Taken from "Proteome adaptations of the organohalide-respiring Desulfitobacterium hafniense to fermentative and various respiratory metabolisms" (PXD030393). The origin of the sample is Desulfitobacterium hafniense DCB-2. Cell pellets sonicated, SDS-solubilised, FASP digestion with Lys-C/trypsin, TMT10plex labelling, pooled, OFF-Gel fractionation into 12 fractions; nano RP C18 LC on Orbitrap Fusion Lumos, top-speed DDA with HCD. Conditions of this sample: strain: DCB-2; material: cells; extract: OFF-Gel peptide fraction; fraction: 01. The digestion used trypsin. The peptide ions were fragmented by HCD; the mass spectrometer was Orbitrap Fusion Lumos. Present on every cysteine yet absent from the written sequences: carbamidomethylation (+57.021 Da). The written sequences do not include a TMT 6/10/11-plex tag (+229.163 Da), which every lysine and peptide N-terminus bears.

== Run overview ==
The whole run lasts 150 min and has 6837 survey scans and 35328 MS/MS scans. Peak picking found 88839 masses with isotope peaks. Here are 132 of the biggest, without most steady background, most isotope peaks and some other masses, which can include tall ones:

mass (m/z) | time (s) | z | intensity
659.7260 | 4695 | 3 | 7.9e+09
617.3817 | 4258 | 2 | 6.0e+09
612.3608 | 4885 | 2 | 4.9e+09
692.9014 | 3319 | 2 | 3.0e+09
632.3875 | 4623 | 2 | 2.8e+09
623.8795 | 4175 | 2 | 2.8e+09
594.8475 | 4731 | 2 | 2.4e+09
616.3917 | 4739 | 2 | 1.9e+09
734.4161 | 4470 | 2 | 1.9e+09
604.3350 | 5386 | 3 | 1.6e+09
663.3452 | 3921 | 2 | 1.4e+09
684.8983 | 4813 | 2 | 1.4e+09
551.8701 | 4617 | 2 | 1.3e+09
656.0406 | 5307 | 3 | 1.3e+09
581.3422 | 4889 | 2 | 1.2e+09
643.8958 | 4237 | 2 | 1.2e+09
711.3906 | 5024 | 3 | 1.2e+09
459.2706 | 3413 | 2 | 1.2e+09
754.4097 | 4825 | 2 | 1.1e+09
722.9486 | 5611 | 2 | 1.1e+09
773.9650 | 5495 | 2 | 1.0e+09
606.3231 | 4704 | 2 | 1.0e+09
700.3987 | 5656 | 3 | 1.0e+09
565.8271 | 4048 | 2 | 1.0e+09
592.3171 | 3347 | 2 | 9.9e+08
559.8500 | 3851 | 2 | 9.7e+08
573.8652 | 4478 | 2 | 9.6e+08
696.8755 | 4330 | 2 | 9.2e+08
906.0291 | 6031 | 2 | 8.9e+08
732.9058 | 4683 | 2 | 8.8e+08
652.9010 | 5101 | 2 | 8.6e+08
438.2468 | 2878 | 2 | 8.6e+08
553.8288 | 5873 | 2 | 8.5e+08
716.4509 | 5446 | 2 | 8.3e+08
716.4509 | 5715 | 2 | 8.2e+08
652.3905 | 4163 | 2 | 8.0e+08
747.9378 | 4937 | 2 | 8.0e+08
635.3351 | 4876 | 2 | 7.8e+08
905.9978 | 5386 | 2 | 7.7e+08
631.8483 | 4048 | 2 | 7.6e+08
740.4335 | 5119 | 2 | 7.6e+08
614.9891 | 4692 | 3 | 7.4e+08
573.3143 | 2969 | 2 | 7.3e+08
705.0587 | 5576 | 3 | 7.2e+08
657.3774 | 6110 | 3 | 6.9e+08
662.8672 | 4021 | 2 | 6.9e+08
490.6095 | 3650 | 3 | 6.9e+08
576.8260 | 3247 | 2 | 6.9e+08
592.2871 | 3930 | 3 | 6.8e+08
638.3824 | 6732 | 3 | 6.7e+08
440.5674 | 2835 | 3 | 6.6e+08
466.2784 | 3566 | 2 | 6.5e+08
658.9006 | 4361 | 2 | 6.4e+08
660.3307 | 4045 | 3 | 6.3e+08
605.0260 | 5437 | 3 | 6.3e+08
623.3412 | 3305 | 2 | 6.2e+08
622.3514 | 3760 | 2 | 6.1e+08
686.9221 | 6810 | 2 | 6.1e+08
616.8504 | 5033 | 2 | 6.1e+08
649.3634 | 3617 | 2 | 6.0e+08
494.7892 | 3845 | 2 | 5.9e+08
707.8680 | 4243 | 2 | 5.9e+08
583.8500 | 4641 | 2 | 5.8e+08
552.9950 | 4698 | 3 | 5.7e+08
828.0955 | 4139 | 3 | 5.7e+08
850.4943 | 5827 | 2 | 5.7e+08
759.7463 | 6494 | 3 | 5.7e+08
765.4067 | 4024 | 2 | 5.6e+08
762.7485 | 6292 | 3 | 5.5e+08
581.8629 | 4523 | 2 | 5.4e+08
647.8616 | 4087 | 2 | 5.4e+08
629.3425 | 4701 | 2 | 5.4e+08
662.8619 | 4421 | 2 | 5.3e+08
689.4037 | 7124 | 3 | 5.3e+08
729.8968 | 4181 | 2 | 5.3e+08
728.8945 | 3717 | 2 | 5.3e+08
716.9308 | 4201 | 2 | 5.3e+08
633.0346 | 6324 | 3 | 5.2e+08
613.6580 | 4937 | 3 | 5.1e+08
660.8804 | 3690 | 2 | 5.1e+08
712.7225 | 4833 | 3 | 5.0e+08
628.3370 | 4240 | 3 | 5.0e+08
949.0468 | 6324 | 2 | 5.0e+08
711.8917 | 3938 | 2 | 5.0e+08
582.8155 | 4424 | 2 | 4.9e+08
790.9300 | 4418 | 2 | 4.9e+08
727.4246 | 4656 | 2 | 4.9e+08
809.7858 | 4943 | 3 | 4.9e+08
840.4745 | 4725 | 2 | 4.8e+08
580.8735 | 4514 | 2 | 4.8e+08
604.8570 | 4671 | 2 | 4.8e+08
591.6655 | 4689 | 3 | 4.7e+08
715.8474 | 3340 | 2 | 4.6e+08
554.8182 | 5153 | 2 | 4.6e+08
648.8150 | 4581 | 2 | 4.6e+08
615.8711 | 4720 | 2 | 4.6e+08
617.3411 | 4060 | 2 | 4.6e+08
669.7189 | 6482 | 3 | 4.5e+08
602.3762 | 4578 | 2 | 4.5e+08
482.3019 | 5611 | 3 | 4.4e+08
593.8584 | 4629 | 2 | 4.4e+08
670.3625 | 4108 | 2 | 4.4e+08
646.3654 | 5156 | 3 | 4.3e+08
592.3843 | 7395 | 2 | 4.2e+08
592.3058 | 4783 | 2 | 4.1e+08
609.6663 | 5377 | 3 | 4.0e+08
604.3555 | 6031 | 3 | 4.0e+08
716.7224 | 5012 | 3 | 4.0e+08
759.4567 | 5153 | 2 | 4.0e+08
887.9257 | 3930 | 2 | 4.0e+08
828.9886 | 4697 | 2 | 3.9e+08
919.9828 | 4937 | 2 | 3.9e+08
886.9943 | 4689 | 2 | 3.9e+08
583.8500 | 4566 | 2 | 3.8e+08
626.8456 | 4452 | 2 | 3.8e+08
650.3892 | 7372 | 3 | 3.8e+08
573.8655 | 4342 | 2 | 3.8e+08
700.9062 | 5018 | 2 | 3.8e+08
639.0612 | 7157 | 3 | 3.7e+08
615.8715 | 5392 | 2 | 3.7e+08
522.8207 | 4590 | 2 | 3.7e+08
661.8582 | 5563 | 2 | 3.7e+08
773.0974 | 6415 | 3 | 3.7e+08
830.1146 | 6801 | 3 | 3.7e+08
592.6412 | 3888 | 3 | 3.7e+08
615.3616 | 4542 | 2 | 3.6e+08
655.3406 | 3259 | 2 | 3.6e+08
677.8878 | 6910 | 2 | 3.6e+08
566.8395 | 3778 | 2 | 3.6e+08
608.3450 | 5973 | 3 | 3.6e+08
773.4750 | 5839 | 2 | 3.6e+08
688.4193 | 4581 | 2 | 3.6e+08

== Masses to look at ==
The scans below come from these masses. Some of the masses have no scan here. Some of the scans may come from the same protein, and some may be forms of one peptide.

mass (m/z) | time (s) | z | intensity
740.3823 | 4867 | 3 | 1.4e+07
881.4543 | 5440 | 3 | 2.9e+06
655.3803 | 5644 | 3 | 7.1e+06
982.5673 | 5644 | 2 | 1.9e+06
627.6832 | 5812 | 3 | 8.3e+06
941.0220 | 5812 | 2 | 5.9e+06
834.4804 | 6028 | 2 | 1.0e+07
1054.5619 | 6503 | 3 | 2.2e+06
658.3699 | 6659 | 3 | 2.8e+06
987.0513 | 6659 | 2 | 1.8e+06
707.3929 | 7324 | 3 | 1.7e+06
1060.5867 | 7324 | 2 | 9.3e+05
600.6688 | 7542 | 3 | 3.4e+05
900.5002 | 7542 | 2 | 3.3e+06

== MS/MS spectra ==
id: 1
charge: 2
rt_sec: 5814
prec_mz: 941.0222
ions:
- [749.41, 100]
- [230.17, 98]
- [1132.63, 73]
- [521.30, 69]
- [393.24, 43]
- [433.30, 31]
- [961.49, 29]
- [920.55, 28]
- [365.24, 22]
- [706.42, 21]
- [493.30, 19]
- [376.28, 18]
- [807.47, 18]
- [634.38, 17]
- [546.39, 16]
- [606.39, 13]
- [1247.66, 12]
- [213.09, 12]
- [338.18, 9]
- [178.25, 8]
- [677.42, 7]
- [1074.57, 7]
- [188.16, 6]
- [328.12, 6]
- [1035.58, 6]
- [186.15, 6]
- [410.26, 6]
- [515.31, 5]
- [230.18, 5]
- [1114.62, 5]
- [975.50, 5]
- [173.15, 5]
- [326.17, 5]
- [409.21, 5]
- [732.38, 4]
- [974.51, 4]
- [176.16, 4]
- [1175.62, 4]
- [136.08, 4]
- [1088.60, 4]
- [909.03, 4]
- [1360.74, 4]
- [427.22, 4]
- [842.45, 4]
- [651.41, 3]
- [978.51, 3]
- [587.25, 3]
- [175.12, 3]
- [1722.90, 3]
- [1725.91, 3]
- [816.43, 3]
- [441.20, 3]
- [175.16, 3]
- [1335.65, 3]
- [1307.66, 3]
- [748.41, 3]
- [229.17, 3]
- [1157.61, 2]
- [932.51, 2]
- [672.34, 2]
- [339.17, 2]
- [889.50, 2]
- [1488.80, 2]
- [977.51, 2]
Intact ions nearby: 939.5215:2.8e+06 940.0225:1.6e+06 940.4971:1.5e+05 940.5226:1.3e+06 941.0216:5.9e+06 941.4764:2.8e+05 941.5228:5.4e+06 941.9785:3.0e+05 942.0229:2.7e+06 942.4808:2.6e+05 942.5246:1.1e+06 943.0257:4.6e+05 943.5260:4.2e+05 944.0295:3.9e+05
Labelled peaks:
136.08: immonium Y
213.09: int DP
230.17: whole tag
326.17: int IDP
328.12: int DPD
365.24: a1
376.28: y1
393.24: b1
427.22: int PDLT
433.30: y2
441.20: int IDPD
493.30: a2
521.30: b2
546.39: y3
587.25: int PDLTC
606.39: a3
634.38: b3
706.42: y4
732.38: b4-NH3
749.41: b4
807.47: y5
920.55: y6
932.51: precursor-NH3²⁺
961.49: b6
1035.58: y7
1074.57: b7
1114.62: y8-H2O
1132.63: y8
1157.61: b8-H2O
1175.62: b8
1247.66: y9
1307.66: a9
1335.65: b9
1360.74: y10
1488.80: y11
First choice: YQIDPDLTCLGK
Confidence: very high

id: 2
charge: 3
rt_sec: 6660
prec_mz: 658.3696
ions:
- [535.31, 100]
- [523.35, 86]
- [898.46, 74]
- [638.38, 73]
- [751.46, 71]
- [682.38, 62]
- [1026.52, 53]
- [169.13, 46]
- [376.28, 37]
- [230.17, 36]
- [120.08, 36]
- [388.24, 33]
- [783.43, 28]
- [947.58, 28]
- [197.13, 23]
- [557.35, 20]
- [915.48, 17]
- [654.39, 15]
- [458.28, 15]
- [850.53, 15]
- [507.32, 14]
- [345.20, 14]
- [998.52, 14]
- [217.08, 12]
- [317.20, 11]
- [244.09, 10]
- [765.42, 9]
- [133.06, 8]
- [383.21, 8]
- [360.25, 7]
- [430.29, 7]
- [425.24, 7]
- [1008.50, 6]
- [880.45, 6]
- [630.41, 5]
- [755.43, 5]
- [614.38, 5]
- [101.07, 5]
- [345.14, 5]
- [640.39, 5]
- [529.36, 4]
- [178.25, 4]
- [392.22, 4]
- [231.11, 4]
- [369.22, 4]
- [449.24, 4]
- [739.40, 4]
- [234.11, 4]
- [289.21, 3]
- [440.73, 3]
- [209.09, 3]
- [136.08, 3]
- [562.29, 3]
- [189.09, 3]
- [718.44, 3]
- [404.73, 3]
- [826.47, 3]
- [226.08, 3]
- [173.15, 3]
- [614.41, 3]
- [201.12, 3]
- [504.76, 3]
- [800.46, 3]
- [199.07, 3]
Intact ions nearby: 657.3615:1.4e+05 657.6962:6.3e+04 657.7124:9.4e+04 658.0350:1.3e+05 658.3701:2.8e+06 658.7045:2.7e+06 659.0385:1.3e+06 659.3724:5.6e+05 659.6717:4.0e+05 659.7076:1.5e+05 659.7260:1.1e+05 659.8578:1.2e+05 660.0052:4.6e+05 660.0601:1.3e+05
Labelled peaks:
101.07: immonium Q
120.08: immonium F
169.13: int PV-CO
189.09: int TD-CO
197.13: int PV
199.07: int TD-H2O
217.08: int TD
230.17: whole tag
244.09: int DQ
289.21: a1
317.20: b1
345.14: int TDQ
360.25: a2
376.28: y1
388.24: b2
425.24: int PVID
507.32: a3
523.35: y2
535.31: b3
638.38: y3
654.39: a4
682.38: b4
751.46: y4
755.43: a5
765.42: b5-H2O
783.43: b5
850.53: y5
880.45: b6-H2O
898.46: b6
947.58: y6
998.52: a7
1008.50: b7-H2O
1026.52: b7
First choice: SAFFTDQPVIDFK
Confidence: very high

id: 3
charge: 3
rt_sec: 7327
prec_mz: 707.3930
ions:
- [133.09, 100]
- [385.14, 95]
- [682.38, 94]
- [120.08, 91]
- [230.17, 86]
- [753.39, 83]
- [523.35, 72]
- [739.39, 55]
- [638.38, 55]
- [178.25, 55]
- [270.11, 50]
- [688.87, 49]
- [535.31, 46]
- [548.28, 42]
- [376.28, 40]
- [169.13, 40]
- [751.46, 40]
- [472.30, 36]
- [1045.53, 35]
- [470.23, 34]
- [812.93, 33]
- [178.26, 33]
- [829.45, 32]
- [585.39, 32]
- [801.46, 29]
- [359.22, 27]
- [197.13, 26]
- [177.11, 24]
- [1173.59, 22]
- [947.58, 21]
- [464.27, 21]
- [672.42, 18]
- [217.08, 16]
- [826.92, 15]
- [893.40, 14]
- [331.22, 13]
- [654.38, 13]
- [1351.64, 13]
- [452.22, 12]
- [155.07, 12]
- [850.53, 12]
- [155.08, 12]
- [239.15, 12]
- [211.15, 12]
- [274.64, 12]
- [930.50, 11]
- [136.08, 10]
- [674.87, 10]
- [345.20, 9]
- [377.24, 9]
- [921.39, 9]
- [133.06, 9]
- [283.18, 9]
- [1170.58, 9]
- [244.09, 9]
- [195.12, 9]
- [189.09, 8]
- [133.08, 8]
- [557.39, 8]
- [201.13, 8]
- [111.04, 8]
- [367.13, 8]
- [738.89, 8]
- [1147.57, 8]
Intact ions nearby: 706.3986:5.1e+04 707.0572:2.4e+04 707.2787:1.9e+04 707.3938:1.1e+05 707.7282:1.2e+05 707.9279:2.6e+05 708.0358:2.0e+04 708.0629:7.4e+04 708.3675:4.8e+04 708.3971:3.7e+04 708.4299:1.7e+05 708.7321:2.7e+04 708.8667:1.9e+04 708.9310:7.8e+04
Against scan 2, this peptide measures about 147.07 Da heavier. Recurring here: scan 2's y1, y2, y3, y4, y5 and y6. Moved by the same mass: scan 2's b1 to 464.27 (b2 here), b2 to 535.31 (b3 here), b3 to 682.38 (b4 here), b4 to 829.45 (b5 here), b5 to 930.50 (b6 here).
Labelled peaks:
120.08: immonium F
230.17: whole tag
376.28: y1
377.24: b1
464.27: b2
523.35: y2
535.31: b3
638.38: y3
654.38: a4
682.38: b4
751.46: y4
801.46: a5
829.45: b5
850.53: y5
930.50: b6
947.58: y6
1045.53: b7
1173.59: b8
First choice: FSAFFTDQPVIDFK
Confidence: very high

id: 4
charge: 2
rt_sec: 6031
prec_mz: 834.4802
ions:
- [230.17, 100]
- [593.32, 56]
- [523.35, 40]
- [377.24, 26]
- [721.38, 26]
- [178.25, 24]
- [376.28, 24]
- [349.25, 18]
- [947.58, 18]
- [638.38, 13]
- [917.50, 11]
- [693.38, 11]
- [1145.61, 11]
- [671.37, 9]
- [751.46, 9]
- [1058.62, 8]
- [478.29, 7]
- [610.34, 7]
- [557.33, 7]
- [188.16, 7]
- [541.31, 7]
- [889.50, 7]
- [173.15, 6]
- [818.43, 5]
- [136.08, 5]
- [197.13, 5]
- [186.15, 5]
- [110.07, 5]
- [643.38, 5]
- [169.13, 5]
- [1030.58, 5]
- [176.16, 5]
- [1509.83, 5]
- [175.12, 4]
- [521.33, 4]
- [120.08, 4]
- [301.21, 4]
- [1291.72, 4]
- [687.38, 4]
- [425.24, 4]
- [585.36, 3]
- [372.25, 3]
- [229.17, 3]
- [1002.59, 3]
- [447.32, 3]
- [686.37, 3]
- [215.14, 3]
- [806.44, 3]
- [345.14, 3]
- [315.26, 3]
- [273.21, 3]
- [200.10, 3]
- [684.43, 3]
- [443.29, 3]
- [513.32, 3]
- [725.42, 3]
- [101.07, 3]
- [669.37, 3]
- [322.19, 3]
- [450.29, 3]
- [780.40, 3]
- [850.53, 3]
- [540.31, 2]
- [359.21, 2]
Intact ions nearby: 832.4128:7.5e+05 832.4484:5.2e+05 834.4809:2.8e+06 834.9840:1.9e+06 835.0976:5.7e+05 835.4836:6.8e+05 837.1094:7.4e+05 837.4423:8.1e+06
Against scan 2, this peptide measures about 305.14 Da lighter. Shared peaks include scan 2's y1, y2, y3, y4, y5 and y6. Shifted by that mass: that scan's b4 to 377.24 (b1 here), b5 to 478.29 (b2 here), b6 to 593.32 (b3 here), b7 to 721.38 (b4 here).
Labelled peaks:
101.07: immonium Q
120.08: immonium F
169.13: int PV-CO
197.13: int PV
230.17: whole tag
345.14: int TDQ
349.25: a1
376.28: y1
377.24: b1
425.24: int PVID
450.29: a2
478.29: b2
523.35: y2
593.32: b3
638.38: y3
693.38: a4
721.38: b4
751.46: y4
818.43: b5
850.53: y5
889.50: a6
917.50: b6
947.58: y6
1002.59: a7
1030.58: b7
1058.62: y7-NH3
1145.61: b8
1291.72: y9
First choice: FTDQPVIDFK
Confidence: very high

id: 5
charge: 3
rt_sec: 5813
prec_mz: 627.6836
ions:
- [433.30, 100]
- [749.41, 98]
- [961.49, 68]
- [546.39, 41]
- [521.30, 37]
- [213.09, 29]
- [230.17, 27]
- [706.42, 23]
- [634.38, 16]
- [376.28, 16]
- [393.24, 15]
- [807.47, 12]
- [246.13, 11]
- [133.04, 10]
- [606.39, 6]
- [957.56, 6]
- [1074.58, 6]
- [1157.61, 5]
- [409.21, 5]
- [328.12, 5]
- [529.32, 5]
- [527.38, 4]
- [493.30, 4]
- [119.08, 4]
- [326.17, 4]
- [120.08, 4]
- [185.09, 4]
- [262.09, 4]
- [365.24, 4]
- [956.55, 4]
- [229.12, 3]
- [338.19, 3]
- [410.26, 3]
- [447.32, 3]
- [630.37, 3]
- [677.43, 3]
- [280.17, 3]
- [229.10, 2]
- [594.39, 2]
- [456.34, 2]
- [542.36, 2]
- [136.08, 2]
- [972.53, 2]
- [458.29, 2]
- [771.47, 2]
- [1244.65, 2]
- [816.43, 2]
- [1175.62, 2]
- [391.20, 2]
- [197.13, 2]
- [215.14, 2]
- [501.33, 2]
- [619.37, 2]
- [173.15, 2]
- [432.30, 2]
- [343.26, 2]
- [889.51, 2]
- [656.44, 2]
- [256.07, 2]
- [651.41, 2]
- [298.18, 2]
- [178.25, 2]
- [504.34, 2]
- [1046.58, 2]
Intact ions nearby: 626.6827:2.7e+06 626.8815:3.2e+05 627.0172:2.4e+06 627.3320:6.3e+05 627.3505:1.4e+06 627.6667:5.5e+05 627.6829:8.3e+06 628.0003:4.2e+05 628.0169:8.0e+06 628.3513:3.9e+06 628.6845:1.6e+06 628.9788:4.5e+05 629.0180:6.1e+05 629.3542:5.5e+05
The same neutral mass as scan 1, at another charge and at about the same time. The peaks in common include scan 1's b6, b7, b8, y1, y2, y3, y4 and y5.
Labelled peaks:
133.04: immonium C(cam)
136.08: immonium Y
185.09: int DP-CO
197.13: int LT-H2O
213.09: int DP
215.14: int LT
229.12: int ID
230.17: whole tag
262.09: int TC
326.17: int IDP
328.12: int DPD
365.24: a1
376.28: y1
393.24: b1
433.30: y2
493.30: a2
521.30: b2
546.39: y3
606.39: a3
634.38: b3
706.42: y4
749.41: b4
807.47: y5
961.49: b6
1046.58: a7
1074.58: b7
1157.61: b8-H2O
1175.62: b8
First choice: YQIDPDLTCLGK
Confidence: very high

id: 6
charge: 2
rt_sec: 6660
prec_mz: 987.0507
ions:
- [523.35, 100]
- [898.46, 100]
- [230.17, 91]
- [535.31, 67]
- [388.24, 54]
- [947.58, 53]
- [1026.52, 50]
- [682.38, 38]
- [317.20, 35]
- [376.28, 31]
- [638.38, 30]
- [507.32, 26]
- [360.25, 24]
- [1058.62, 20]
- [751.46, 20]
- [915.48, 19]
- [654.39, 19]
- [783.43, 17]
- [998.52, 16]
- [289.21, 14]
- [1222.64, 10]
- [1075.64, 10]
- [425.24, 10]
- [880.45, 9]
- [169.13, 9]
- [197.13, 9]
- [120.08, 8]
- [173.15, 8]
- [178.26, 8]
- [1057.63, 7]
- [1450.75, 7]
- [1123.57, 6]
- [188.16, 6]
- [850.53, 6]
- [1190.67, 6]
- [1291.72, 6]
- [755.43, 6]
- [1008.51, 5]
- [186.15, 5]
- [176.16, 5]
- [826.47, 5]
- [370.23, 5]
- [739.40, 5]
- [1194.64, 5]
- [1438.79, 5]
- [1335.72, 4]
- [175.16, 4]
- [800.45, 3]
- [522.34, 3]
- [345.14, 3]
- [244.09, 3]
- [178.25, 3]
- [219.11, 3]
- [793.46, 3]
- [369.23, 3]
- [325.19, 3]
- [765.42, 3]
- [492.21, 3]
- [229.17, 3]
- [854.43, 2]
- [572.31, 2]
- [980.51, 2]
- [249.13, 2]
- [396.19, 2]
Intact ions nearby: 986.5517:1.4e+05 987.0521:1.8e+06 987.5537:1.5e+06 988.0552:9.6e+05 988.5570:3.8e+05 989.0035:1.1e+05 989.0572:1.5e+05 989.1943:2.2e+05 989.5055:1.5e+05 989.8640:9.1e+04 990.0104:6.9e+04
Same neutral mass as scan 2, in a different charge state and at about the same time. Shared peaks include scan 2's b6, b7, y1, y2, y3, y4, y5 and y6.
Labelled peaks:
120.08: immonium F
169.13: int PV-CO
197.13: int PV
219.11: int AF
230.17: whole tag
244.09: int DQ
249.13: int FT
289.21: a1
317.20: b1
325.19: int QPV
345.14: int TDQ
360.25: a2
370.23: b2-H2O
376.28: y1
388.24: b2
396.19: int FFT
425.24: int PVID
492.21: int FTDQ
507.32: a3
523.35: y2
535.31: b3
572.31: int PVIDF
638.38: y3
654.39: a4
682.38: b4
751.46: y4
755.43: a5
765.42: b5-H2O
783.43: b5
850.53: y5
880.45: b6-H2O
898.46: b6
947.58: y6
998.52: a7
1008.51: b7-H2O
1026.52: b7
1057.63: y7-H2O
1058.62: y7-NH3
1075.64: y7
1123.57: b8
1190.67: y8
1194.64: a9
1222.64: b9
1291.72: y9
1335.72: b10
1438.79: y10
1450.75: b11
First choice: SAFFTDQPVIDFK
Confidence: very high

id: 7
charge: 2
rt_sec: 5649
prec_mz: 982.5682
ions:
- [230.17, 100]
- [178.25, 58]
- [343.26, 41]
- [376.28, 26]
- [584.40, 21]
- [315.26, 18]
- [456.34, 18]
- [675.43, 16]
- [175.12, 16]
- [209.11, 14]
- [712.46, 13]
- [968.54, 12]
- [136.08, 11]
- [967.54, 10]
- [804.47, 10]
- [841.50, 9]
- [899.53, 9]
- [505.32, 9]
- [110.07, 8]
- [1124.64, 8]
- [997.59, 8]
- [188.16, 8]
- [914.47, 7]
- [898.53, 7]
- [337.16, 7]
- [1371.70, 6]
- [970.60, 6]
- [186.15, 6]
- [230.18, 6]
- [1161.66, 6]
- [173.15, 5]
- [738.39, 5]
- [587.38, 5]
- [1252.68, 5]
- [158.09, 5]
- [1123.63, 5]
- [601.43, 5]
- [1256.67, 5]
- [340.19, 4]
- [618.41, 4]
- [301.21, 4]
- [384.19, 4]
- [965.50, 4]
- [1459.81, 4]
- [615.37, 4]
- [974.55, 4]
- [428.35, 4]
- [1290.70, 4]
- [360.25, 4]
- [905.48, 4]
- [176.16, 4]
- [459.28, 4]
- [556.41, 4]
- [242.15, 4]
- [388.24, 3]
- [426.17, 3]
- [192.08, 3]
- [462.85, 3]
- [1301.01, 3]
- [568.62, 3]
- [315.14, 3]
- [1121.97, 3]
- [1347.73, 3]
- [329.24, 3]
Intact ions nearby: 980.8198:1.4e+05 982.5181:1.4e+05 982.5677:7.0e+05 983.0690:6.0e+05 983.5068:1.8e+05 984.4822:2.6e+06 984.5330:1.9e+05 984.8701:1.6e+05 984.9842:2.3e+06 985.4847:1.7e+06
Labelled peaks:
136.08: immonium Y
230.17: whole tag
315.14: int QEG
315.26: a1
343.26: b1
376.28: y1
428.35: a2
456.34: b2
505.32: y2
556.41: a3
584.40: b3
618.41: y3
675.43: y4
712.46: b4
804.47: y5
841.50: b5
898.53: b6
967.54: y6
968.54: y6 isotope
997.59: b7
1123.63: y8
1252.68: y9
1459.81: b11
First choice: LLQQEGVYEGLEK
Confidence: very high

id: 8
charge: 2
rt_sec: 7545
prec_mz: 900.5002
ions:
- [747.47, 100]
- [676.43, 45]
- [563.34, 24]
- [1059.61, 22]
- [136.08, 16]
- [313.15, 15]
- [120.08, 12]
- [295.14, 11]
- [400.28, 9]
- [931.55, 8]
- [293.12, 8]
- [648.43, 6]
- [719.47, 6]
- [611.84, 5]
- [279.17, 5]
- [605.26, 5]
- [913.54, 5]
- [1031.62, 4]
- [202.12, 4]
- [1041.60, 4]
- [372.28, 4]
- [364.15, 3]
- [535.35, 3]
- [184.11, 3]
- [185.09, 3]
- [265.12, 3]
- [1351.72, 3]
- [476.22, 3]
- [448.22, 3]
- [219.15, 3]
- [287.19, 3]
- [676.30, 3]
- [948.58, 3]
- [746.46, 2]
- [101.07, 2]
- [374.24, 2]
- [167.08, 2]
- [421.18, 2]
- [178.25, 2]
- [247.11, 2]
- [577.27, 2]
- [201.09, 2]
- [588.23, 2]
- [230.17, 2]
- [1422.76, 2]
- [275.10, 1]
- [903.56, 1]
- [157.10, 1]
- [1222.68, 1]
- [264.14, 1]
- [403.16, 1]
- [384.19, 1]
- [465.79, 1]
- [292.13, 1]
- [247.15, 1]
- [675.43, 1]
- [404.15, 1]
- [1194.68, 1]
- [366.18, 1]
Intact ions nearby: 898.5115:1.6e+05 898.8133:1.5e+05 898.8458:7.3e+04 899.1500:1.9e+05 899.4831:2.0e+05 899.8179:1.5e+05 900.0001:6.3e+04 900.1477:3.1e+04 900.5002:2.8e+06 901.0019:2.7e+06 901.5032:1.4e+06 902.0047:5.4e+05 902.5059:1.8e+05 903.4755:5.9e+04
Labelled peaks:
101.07: immonium Q
120.08: immonium F
136.08: immonium Y
157.10: int PS-CO
167.08: int PS-H2O
185.09: int PS
201.09: int EA
219.15: int VF-CO
230.17: whole tag
247.15: int VF
264.14: int QY-CO
265.12: int YE-CO
275.10: int YE-H2O
279.17: y2
287.19: b1
292.13: int QY
293.12: int YE
295.14: int PSQ-H2O
313.15: int PSQ
364.15: int YEA
372.28: a2
384.19: int APSQ
400.28: b2
403.16: int QYE-H2O
421.18: int QYE
476.22: int PSQY
535.35: a3
563.34: b3
605.26: int PSQYE
648.43: a4
676.30: int PSQYEA
676.43: b4
719.47: a5
747.47: b5
903.56: a7
913.54: b7-H2O
931.55: b7
1031.62: a8
1041.60: b8-H2O
1059.61: b8
1194.68: a9
1222.68: b9
1351.72: b10
1422.76: b11
First choice: GIYLAPSQYEAVFL
Confidence: very high

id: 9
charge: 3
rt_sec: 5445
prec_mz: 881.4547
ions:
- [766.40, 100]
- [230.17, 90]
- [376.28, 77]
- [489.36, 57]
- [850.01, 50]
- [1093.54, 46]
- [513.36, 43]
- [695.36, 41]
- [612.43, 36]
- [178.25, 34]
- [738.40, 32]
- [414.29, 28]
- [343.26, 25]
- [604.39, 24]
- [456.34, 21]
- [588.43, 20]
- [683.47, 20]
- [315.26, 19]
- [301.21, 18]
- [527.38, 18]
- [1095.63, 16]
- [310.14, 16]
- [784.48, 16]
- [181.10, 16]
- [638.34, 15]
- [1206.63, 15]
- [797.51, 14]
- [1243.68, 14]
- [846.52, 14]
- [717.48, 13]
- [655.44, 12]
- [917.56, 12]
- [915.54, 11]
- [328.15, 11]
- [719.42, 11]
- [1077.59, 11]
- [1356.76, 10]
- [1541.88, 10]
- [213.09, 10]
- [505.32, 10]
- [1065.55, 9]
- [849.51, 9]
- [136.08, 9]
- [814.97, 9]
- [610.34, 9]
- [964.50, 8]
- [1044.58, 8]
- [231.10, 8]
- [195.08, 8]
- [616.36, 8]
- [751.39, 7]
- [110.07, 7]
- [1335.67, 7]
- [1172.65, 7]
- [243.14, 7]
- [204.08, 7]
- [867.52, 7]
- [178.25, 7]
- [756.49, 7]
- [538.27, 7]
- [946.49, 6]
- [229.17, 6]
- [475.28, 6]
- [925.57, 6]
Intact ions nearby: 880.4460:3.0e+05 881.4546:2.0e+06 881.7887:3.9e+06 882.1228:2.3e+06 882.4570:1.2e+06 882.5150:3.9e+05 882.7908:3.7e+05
Labelled peaks:
136.08: immonium Y
230.17: whole tag
310.14: int PTE-H2O
328.15: int PTE
376.28: y1
475.28: b3
489.36: y2
588.43: y3
610.34: a4
638.34: b4
695.36: b5
717.48: y4
738.40: a6
766.40: b6
846.52: y5
917.56: y6
946.49: b8-H2O
964.50: b8
1065.55: a9
1077.59: y7
1093.54: b9
1206.63: b10
1335.67: b11
First choice: GTSYGAPTEIETECAEEVIK
Confidence: very high
Likely co-fragmented peptide: ILAQEM(+15.99)LDVEK/2 at m/z 882.01, with b2 456.34, y2 505.32, b3 527.38, y3 604.39, b4 655.44, y4 719.42, b5 784.48

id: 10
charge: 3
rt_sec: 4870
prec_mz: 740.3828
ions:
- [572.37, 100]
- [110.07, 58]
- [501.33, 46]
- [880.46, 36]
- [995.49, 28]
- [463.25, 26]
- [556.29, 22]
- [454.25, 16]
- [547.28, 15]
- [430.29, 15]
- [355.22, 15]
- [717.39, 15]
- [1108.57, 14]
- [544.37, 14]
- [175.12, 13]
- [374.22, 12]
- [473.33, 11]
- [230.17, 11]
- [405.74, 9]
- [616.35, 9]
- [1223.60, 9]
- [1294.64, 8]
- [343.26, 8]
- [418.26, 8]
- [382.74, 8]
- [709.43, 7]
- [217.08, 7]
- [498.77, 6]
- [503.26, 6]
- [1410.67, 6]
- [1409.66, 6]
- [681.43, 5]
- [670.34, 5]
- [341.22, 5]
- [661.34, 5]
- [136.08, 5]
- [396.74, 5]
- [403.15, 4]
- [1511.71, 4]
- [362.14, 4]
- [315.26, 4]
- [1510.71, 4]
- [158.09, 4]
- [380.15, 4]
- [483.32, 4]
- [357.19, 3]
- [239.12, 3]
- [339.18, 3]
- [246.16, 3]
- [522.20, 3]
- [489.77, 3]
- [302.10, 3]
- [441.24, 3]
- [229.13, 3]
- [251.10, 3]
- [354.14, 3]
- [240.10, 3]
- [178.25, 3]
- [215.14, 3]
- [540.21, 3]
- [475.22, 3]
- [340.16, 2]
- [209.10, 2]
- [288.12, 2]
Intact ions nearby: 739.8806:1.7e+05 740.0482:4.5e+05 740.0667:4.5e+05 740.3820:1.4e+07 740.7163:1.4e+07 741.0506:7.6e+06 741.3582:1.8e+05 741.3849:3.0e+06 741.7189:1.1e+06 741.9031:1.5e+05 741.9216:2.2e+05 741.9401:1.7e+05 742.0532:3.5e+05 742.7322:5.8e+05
Labelled peaks:
110.07: immonium H
136.08: immonium Y
158.09: y1-NH3
175.12: y1
209.10: int AH
215.14: int TL
217.08: int TD
229.13: y2-NH3
230.17: whole tag
239.12: int HT
246.16: y2
288.12: int TDA
302.10: int DAD
315.26: a1
343.26: b1
354.14: int HTD
355.22: b5²⁺
357.19: y3-NH3
362.14: int DYT-H2O
374.22: y3
380.15: int DYT
396.74: b6-H2O²⁺
403.15: int TDAD
405.74: b6²⁺
430.29: b2
454.25: b7-H2O²⁺
463.25: b7²⁺
473.33: a3
483.32: b3-H2O
489.77: b8-H2O²⁺
498.77: b8²⁺
501.33: b3
503.26: y4
544.37: a4
547.28: b9-H2O²⁺
556.29: b9²⁺
572.37: b4
616.35: y5
661.34: b11-H2O²⁺
670.34: b11²⁺
681.43: a5
709.43: b5
717.39: y6
880.46: y7
995.49: y8
1108.57: y9
1223.60: y10
1294.64: y11
1409.66: y12
1410.67: y12 isotope
1510.71: y13
1511.71: y13 isotope
First choice: LSAAHTDADIDYTLEQAR
Confidence: very high

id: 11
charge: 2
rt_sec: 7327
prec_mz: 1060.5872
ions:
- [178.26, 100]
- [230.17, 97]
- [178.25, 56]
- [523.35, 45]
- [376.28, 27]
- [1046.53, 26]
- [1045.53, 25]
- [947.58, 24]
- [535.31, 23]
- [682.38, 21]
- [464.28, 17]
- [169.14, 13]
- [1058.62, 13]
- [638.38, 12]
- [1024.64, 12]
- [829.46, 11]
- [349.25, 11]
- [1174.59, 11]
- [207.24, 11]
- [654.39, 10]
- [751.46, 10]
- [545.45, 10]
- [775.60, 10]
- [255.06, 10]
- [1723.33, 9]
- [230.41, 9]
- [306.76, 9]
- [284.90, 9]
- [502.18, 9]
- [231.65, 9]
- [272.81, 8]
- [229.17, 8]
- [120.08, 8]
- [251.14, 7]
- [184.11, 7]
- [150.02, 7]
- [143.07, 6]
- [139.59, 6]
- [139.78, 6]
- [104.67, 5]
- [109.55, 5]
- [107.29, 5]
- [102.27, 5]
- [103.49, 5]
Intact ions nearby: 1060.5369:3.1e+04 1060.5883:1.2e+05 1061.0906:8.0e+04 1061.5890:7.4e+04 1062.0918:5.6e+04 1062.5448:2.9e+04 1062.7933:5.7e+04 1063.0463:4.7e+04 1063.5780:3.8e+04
Same neutral mass as scan 3, at another charge and at about the same time. The peaks in common include scan 3's b4, b5, b7, y1, y2, y3, y4 and y6.
Labelled peaks:
120.08: immonium F
230.17: whole tag
349.25: a1
376.28: y1
464.28: b2
523.35: y2
535.31: b3
638.38: y3
654.39: a4
682.38: b4
751.46: y4
829.46: b5
947.58: y6
1045.53: b7
1046.53: b7 isotope
1058.62: y7-NH3
First choice: FSAFFTDQPVIDFK
Confidence: very high

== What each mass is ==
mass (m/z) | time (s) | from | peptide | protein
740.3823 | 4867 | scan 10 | LSAAHTDADIDYTLEQAR | hemL
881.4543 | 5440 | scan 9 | GTSYGAPTEIETECAEEVIK | hemL
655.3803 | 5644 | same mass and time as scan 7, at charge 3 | LLQQEGVYEGLEK | hemL
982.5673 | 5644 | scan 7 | LLQQEGVYEGLEK | hemL
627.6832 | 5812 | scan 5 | YQIDPDLTCLGK | hemL
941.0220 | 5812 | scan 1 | YQIDPDLTCLGK | hemL
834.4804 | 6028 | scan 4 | FTDQPVIDFK | hemL
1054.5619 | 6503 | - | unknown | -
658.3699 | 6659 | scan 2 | SAFFTDQPVIDFK | hemL
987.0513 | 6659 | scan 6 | SAFFTDQPVIDFK | hemL
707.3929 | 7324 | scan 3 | FSAFFTDQPVIDFK | hemL
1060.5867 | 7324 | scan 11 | FSAFFTDQPVIDFK | hemL
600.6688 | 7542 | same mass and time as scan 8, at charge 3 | GIYLAPSQYEAVFL | hemL
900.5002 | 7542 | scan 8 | GIYLAPSQYEAVFL | hemL

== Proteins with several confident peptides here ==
- Scans 1, 2, 3, 4, 5, 6, 7, 8, 9, 10 and 11: 8 peptides of Glutamate-1-semialdehyde 2,1-aminomutase (hemL, B8G2L6). These scans cover residues 86-105, 258-269, 318-330, 359-372 and 393-423 of its 430 residues.